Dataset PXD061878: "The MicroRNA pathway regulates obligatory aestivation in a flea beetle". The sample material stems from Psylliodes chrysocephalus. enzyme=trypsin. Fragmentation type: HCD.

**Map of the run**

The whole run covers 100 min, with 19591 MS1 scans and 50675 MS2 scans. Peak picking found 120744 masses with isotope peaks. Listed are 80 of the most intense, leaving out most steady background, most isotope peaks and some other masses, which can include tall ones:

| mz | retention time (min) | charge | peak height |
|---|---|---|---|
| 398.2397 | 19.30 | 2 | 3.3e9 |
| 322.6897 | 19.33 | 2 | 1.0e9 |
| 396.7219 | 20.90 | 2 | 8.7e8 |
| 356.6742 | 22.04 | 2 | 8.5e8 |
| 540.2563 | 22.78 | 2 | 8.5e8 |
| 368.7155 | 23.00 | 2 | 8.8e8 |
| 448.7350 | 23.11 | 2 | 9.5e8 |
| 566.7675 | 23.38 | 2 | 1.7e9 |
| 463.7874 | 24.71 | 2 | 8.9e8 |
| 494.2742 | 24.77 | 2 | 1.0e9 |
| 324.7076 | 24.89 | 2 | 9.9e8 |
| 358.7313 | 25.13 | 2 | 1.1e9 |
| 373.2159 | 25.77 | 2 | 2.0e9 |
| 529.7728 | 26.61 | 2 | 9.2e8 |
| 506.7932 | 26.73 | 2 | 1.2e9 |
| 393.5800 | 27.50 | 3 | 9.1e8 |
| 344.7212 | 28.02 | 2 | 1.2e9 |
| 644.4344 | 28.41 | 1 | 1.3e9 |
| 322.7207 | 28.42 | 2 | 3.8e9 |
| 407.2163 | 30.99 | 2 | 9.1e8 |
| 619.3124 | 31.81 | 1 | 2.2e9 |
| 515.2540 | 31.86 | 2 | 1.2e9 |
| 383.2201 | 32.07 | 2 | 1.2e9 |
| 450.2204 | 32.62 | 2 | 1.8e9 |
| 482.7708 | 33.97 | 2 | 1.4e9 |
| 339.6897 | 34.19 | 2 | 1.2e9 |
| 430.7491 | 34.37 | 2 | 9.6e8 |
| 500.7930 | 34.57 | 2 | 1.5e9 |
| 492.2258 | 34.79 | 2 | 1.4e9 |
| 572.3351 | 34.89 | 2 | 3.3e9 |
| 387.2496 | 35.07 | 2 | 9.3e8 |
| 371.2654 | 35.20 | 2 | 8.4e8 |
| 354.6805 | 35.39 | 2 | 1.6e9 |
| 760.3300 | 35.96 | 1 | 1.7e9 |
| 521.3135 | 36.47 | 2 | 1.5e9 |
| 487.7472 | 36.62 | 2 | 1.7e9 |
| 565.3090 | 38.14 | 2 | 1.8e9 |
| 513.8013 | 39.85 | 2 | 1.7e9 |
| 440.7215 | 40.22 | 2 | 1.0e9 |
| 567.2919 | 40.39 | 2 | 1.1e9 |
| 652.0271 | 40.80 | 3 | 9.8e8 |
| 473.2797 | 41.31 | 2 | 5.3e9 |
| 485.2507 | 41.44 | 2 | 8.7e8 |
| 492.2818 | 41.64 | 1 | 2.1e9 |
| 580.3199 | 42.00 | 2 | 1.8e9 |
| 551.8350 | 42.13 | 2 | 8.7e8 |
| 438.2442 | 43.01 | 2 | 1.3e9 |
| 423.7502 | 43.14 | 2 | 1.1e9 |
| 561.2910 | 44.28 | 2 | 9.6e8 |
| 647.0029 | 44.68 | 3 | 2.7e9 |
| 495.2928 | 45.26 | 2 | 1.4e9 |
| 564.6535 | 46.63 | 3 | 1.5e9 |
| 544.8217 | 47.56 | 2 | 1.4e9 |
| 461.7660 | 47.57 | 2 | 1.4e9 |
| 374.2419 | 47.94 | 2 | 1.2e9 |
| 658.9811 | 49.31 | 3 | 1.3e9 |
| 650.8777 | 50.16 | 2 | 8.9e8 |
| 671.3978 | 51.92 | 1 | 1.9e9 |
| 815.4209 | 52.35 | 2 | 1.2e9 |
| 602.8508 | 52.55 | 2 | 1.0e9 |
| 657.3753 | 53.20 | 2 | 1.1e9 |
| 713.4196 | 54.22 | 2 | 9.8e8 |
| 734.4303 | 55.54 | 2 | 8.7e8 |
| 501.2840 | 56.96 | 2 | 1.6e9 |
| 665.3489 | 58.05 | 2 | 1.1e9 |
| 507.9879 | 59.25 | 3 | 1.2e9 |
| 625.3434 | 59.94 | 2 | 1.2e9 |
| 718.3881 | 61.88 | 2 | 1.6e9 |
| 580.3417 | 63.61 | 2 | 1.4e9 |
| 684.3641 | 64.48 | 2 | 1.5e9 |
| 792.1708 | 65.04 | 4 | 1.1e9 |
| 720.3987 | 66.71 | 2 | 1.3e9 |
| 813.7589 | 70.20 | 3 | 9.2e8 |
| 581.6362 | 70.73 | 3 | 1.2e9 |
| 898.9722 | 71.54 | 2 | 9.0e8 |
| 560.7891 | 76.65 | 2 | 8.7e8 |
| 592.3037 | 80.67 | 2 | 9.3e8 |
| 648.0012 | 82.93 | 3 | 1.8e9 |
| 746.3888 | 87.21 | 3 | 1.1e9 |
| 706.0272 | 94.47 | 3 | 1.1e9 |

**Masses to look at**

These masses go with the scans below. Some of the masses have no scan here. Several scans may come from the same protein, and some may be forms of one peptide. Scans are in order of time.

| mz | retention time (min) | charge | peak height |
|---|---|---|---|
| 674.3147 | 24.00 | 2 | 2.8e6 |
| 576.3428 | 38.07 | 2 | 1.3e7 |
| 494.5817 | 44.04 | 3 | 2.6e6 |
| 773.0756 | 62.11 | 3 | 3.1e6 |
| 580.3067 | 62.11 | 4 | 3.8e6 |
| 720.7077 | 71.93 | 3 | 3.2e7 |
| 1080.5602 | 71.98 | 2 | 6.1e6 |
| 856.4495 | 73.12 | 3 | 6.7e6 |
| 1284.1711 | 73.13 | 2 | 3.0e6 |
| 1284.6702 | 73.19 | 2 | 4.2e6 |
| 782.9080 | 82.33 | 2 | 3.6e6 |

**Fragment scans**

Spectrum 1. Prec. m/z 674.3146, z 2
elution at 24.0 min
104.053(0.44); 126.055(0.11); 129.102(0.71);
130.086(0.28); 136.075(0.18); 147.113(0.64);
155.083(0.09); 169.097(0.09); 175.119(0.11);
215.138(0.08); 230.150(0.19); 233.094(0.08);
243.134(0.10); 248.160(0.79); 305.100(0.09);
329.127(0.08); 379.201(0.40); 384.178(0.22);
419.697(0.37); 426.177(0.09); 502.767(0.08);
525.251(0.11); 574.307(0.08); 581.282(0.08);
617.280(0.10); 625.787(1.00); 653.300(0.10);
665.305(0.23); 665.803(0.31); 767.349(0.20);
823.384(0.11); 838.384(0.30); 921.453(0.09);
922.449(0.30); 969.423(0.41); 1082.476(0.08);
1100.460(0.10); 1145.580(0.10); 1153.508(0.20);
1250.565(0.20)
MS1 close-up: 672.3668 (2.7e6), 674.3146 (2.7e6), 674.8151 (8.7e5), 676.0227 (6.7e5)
Proposed sequence: PPAC(+57.02)VQNAMMTK
Posterior probability: 0.99
Lower-ranked matches: -
Protein: Uncharacterized protein (PSYICH_LOCUS10658, A0A9P0GFW2)
Labelled peaks: 104.053 -> imm(M) | 129.102 -> y1-H2O | 130.086 -> y1-NH3 | 147.113 -> y1 | 169.097 -> internal PA | 230.150 -> y2-H2O | 233.094 -> internal MT | 248.160 -> y2 | 329.127 -> internal PAC(+57.02) | 379.201 -> y3 | 426.177 -> b4 | 525.251 -> b5 | 581.282 -> y5 | 617.280 -> y11-NH3^2 | 625.787 -> y11^2 | 653.300 -> b6 | 665.305 -> parent-H2O^2 | 665.803 -> parent-NH3^2 | 767.349 -> b7 | 823.384 -> y7 | 838.384 -> b8 | 922.449 -> y8 | 969.423 -> b9 | 1082.476 -> y9 | 1100.460 -> b10 | 1153.508 -> y10 | 1250.565 -> y11

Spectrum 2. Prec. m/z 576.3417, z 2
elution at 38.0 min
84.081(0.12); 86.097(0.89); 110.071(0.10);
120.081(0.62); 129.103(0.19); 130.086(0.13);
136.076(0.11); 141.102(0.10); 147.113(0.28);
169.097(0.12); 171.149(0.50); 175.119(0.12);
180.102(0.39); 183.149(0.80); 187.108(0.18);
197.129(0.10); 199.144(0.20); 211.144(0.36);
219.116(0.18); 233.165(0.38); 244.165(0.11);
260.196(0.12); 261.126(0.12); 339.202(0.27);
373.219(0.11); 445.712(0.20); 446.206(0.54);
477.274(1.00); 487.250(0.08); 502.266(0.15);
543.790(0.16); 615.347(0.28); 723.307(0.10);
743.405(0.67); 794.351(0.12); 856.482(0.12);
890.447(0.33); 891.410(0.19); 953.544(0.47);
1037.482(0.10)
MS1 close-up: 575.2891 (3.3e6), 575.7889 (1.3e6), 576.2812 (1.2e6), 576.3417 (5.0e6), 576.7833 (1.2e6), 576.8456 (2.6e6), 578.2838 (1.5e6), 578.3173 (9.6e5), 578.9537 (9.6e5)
Proposed sequence: VVPIQIETPR
Posterior probability: 0.99
Lower-ranked matches: -
Protein: Uncharacterized protein (PSYICH_LOCUS10658, A0A9P0GFW2)
Labelled peaks: 86.097 -> imm(L/I) | 171.149 -> a2 | 175.119 -> y1 | 183.149 -> internal PI-CO | 197.129 -> internal VP | 199.144 -> b2 | 211.144 -> internal PI | 339.202 -> internal PIQ | 373.219 -> y3 | 477.274 -> y8^2 | 502.266 -> y4 | 615.347 -> y5 | 743.405 -> y6 | 856.482 -> y7 | 953.544 -> y8

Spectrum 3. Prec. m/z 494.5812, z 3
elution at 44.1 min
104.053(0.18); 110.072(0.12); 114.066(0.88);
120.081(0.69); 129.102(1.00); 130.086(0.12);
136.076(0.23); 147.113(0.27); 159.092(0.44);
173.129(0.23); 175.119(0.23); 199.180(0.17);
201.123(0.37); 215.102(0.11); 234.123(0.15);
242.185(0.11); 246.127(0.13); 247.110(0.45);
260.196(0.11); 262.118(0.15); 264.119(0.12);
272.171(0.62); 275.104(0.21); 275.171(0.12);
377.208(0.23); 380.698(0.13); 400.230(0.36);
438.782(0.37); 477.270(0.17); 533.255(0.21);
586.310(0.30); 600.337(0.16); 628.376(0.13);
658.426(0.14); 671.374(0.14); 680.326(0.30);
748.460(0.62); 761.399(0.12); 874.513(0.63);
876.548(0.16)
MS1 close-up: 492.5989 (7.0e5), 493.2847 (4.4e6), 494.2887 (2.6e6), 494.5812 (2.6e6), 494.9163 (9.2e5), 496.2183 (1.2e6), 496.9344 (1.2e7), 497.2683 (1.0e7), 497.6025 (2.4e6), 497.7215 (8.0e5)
Proposed sequence: KSLVDQMFEEAGK
Posterior probability: 0.90
Lower-ranked matches: -
Protein: Uncharacterized protein (PSYICH_LOCUS10658, A0A9P0GFW2)
Labelled peaks: 104.053 -> imm(M) | 120.081 -> imm(F) | 129.102 -> y1-H2O | 130.086 -> y1-NH3 | 147.113 -> y1 | 275.171 -> y3 | 533.255 -> y5 | 671.374 -> b6 | 680.326 -> y6

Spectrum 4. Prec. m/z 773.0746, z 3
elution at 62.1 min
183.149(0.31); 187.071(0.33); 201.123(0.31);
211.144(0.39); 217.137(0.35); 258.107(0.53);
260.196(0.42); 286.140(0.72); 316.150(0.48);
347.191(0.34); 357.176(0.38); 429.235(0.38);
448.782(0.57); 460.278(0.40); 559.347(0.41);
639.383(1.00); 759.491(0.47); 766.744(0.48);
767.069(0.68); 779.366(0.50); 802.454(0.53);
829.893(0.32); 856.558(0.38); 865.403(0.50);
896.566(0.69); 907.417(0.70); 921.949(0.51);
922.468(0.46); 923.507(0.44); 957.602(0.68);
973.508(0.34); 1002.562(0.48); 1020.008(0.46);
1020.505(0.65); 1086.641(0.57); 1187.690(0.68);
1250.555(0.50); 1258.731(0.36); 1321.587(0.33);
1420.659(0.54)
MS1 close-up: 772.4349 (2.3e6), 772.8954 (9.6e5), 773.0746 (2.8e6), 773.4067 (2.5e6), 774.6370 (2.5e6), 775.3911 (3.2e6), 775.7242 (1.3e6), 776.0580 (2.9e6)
Proposed sequence: RYSEELELDDAVHTAILTLK with an M+1 precursor
Posterior probability: 0.99
Lower-ranked matches: -
Protein: Proteasome subunit alpha type (PSYICH_LOCUS2840, A0A9P0CMX5)
Labelled peaks: 187.071 -> internal DA | 260.196 -> y2 | 286.140 -> internal DAV | 448.782 -> y8^2 | 759.491 -> y7 | 766.744 -> parent-H2O^3 | 767.069 -> parent-NH3^3 | 779.366 -> b13^2 | 829.893 -> b14^2 | 865.403 -> b15^2 | 896.566 -> y8 | 907.417 -> b7 | 921.949 -> b16^2 | 1020.008 -> b18-H2O^2 | 1020.505 -> b8 | 1250.555 -> b10 | 1321.587 -> b11 | 1420.659 -> b12

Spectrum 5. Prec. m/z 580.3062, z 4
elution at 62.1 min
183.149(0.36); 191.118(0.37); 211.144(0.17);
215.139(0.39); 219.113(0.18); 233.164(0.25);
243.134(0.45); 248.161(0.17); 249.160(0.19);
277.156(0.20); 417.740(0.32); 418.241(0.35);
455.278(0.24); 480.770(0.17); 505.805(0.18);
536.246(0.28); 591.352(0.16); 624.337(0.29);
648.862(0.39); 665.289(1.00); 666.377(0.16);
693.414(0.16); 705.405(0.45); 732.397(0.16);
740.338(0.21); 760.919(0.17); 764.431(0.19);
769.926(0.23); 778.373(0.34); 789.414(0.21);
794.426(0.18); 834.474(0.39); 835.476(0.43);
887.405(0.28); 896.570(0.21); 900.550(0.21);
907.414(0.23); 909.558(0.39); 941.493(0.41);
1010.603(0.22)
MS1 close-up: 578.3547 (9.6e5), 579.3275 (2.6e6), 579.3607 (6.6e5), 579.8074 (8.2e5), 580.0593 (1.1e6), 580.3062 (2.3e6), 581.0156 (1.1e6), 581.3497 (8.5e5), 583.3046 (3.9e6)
Proposed sequence: RYSEELELDDAVHTAILTLK with an M+2 precursor
Posterior probability: 0.90
Lower-ranked matches: -
Protein: Proteasome subunit alpha type (PSYICH_LOCUS2840, A0A9P0CMX5)
Labelled peaks: 536.246 -> b4 | 591.352 -> y11^2 | 648.862 -> y12^2 | 665.289 -> b5 | 705.405 -> y13^2 | 760.919 -> y14-H2O^2 | 769.926 -> y14^2 | 778.373 -> b6 | 907.414 -> b7

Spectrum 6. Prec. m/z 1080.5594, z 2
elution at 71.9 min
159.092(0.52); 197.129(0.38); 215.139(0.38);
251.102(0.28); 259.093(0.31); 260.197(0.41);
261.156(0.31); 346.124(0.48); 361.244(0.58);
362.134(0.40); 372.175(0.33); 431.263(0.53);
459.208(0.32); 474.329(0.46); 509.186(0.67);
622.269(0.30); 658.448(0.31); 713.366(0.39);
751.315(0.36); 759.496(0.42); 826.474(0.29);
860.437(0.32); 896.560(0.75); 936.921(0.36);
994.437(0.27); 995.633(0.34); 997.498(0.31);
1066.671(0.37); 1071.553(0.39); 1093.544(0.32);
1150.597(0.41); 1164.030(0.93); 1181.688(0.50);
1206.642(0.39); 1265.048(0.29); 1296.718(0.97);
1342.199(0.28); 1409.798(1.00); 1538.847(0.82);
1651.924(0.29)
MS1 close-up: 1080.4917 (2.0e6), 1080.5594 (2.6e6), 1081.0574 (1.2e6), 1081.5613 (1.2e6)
Proposed sequence: YSEELELDDAVHTAILTLK
Posterior probability: 0.99
Lower-ranked matches: -
Protein: Proteasome subunit alpha type (PSYICH_LOCUS2840, A0A9P0CMX5)
Labelled peaks: 197.129 -> internal LT-H2O | 215.139 -> internal LT | 251.102 -> b2 | 259.093 -> internal EE | 260.197 -> y2 | 346.124 -> internal SEE | 361.244 -> y3 | 362.134 -> b3-H2O | 372.175 -> internal EEL | 459.208 -> internal SEEL | 474.329 -> y4 | 509.186 -> b4 | 622.269 -> b5 | 658.448 -> y6 | 751.315 -> b6 | 759.496 -> y7 | 826.474 -> y15^2 | 896.560 -> y8 | 995.633 -> y9 | 1066.671 -> y10 | 1071.553 -> parent-H2O^2 | 1181.688 -> y11 | 1296.718 -> y12 | 1409.798 -> y13 | 1538.847 -> y14 | 1651.924 -> y15

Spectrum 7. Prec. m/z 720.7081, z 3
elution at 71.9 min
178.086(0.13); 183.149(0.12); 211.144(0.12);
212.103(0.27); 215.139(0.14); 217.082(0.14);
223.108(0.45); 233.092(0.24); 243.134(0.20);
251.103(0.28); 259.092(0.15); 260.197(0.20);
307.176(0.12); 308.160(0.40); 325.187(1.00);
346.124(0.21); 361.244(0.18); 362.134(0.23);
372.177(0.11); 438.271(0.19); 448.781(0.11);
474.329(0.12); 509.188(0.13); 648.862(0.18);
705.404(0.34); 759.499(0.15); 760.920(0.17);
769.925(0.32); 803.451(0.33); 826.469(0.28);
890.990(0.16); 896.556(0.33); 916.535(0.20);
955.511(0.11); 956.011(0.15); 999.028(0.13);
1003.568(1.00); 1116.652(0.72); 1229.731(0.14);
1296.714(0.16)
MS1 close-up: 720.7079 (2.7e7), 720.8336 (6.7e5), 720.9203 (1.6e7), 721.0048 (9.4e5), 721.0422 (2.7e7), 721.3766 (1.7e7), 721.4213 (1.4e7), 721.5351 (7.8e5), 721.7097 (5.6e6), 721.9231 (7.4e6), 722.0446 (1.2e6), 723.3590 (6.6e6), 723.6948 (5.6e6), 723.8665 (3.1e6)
The same neutral mass as scan 6, in a different charge state and at about the same time. The peaks in common include scan 6's b4, y2, y3, y4, y7, y8, y12 and y15^2.
Proposed sequence: YSEELELDDAVHTAILTLK
Posterior probability: 0.99
Lower-ranked matches: -
Protein: Proteasome subunit alpha type (PSYICH_LOCUS2840, A0A9P0CMX5)
Labelled peaks: 215.139 -> internal LT | 217.082 -> internal SE | 223.108 -> a2 | 233.092 -> b2-H2O | 243.134 -> internal EL | 251.103 -> b2 | 259.092 -> internal EE | 260.197 -> y2 | 346.124 -> internal SEE | 361.244 -> y3 | 362.134 -> b3-H2O | 372.177 -> internal EEL | 448.781 -> y8^2 | 474.329 -> y4 | 509.188 -> b4 | 648.862 -> y12^2 | 705.404 -> y13^2 | 759.499 -> y7 | 760.920 -> y14-H2O^2 | 769.925 -> y14^2 | 826.469 -> y15^2 | 890.990 -> y16^2 | 896.556 -> y8 | 955.511 -> y17^2 | 956.011 -> y17^2 isotope | 999.028 -> y18^2 | 1296.714 -> y12
Another precursor seems to contribute: NPIISISDLEVLK/2 at m/z 720.92, with 212.103 -> b2 | 325.187 -> b3 | 438.271 -> b4 | 803.451 -> y7 | 916.535 -> y8 | 1003.568 -> y9 | 1116.652 -> y10 | 1229.731 -> y11

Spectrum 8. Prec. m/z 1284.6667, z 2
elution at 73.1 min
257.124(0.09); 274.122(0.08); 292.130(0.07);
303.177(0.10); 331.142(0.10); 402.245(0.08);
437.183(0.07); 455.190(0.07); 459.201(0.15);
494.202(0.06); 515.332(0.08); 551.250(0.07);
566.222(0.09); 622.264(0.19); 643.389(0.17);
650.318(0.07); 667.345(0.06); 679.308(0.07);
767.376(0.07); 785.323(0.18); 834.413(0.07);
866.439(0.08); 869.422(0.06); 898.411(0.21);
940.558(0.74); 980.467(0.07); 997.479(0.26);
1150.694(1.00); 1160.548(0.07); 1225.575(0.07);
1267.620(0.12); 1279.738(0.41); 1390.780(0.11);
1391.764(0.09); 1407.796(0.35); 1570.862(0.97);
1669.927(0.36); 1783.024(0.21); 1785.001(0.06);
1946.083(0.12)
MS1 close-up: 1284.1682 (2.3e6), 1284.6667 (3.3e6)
Proposed sequence: MAQQYYLVYQEPIPTVQLVQR with an M+1 precursor
Posterior probability: 0.99
Lower-ranked matches: -
Protein: Proteasome subunit alpha type (PSYICH_LOCUS2840, A0A9P0CMX5)
Labelled peaks: 257.124 -> internal QQ | 292.130 -> internal QY | 303.177 -> y2 | 331.142 -> b3 | 402.245 -> y3 | 455.190 -> internal QYY | 459.201 -> b4 | 515.332 -> y4 | 622.264 -> b5 | 643.389 -> y5 | 785.323 -> b6 | 898.411 -> b7 | 940.558 -> y8 | 980.467 -> b8-NH3 | 997.479 -> b8 | 1150.694 -> y10 | 1160.548 -> b9 | 1279.738 -> y11 | 1390.780 -> y12-NH3 | 1407.796 -> y12 | 1570.862 -> y13 | 1669.927 -> y14 | 1783.024 -> y15 | 1946.083 -> y16

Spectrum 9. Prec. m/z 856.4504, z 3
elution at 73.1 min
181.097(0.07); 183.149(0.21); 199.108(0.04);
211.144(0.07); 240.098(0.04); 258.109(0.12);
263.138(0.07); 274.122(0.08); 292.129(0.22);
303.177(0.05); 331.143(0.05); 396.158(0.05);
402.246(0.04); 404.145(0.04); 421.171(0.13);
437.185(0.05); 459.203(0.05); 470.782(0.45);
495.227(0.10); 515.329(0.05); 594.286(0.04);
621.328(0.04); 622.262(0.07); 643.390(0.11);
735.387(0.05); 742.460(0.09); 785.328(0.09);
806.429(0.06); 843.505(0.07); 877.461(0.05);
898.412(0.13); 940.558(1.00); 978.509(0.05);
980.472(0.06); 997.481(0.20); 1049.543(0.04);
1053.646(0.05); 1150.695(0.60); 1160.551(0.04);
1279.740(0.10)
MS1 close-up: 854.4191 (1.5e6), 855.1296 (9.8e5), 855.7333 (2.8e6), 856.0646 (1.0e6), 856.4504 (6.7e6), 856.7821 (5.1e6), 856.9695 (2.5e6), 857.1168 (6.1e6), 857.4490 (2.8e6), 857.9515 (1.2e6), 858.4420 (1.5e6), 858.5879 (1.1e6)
Proposed sequence: MAQQYYLVYQEPIPTVQLVQR
Posterior probability: 0.99
Lower-ranked matches: -
Protein: Proteasome subunit alpha type (PSYICH_LOCUS2840, A0A9P0CMX5)
Labelled peaks: 181.097 -> internal PT-H2O | 183.149 -> internal PI-CO | 199.108 -> internal PT | 211.144 -> internal PI | 240.098 -> internal QE-H2O | 258.109 -> internal QE | 263.138 -> internal VY | 292.129 -> internal QY | 303.177 -> y2 | 331.143 -> b3 | 402.246 -> y3 | 421.171 -> internal YQE | 459.203 -> b4 | 470.782 -> y8^2 | 515.329 -> y4 | 622.262 -> b5 | 643.390 -> y5 | 742.460 -> y6 | 785.328 -> b6 | 843.505 -> y7 | 898.412 -> b7 | 940.558 -> y8 | 997.481 -> b8 | 1053.646 -> y9 | 1150.695 -> y10 | 1160.551 -> b9 | 1279.740 -> y11

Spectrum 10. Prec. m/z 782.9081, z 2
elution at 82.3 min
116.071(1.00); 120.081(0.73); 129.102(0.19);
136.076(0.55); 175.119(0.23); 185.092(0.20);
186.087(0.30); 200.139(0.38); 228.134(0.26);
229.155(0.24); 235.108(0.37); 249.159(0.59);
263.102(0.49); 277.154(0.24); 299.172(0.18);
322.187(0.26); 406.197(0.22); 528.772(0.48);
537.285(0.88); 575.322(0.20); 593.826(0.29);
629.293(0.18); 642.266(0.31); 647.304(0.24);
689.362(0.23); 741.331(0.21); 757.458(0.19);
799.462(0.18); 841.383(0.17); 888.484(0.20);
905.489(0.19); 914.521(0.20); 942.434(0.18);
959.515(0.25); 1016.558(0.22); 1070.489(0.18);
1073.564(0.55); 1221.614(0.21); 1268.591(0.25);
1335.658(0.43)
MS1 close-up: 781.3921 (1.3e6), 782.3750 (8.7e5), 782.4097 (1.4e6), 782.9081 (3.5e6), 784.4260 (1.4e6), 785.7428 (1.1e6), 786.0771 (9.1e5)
Proposed sequence: FDPSTVKDFLANIP with an M+1 precursor
Posterior probability: 0.90
Lower-ranked matches: -
Protein: Proteasome subunit alpha type (PSYICH_LOCUS2840, A0A9P0CMX5)
Labelled peaks: 116.071 -> y1 | 120.081 -> imm(F) | 229.155 -> y2 | 235.108 -> a2 | 263.102 -> b2 | 299.172 -> internal LAN | 593.826 -> y11-H2O^2 | 629.293 -> b6-H2O | 647.304 -> b6 | 1221.614 -> b11 | 1335.658 -> b12

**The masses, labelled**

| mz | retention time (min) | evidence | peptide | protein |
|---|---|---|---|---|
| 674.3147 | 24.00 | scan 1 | PPAC(+57.02)VQNAMMTK | Uncharacterized protein (A0A9P0GFW2) |
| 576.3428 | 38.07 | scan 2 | VVPIQIETPR | Uncharacterized protein (A0A9P0GFW2) |
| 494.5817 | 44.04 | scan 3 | KSLVDQMFEEAGK | Uncharacterized protein (A0A9P0GFW2) |
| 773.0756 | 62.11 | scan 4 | RYSEELELDDAVHTAILTLK with an M+1 precursor | Proteasome subunit alpha type (A0A9P0CMX5) |
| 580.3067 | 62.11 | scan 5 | RYSEELELDDAVHTAILTLK with an M+2 precursor | Proteasome subunit alpha type (A0A9P0CMX5) |
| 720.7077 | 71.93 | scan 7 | YSEELELDDAVHTAILTLK | Proteasome subunit alpha type (A0A9P0CMX5) |
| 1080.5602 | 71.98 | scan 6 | YSEELELDDAVHTAILTLK | Proteasome subunit alpha type (A0A9P0CMX5) |
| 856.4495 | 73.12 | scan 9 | MAQQYYLVYQEPIPTVQLVQR | Proteasome subunit alpha type (A0A9P0CMX5) |
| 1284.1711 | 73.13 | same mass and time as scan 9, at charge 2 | MAQQYYLVYQEPIPTVQLVQR | Proteasome subunit alpha type (A0A9P0CMX5) |
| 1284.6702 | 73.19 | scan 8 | MAQQYYLVYQEPIPTVQLVQR with an M+1 precursor | Proteasome subunit alpha type (A0A9P0CMX5) |
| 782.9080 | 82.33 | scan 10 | FDPSTVKDFLANIP with an M+1 precursor | Proteasome subunit alpha type (A0A9P0CMX5) |

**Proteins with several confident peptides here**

- Scans 1, 2 and 3: 3 peptides of Uncharacterized protein (PSYICH_LOCUS10658, A0A9P0GFW2). These scans cover residues 3-14, 159-171 and 472-481 of its 1631 residues.
- Scans 4, 5, 6, 7, 8, 9 and 10: 4 peptides of Proteasome subunit alpha type (PSYICH_LOCUS2840, A0A9P0CMX5). These scans cover residues 93-113, 177-196 and 221-234 of its 234 residues.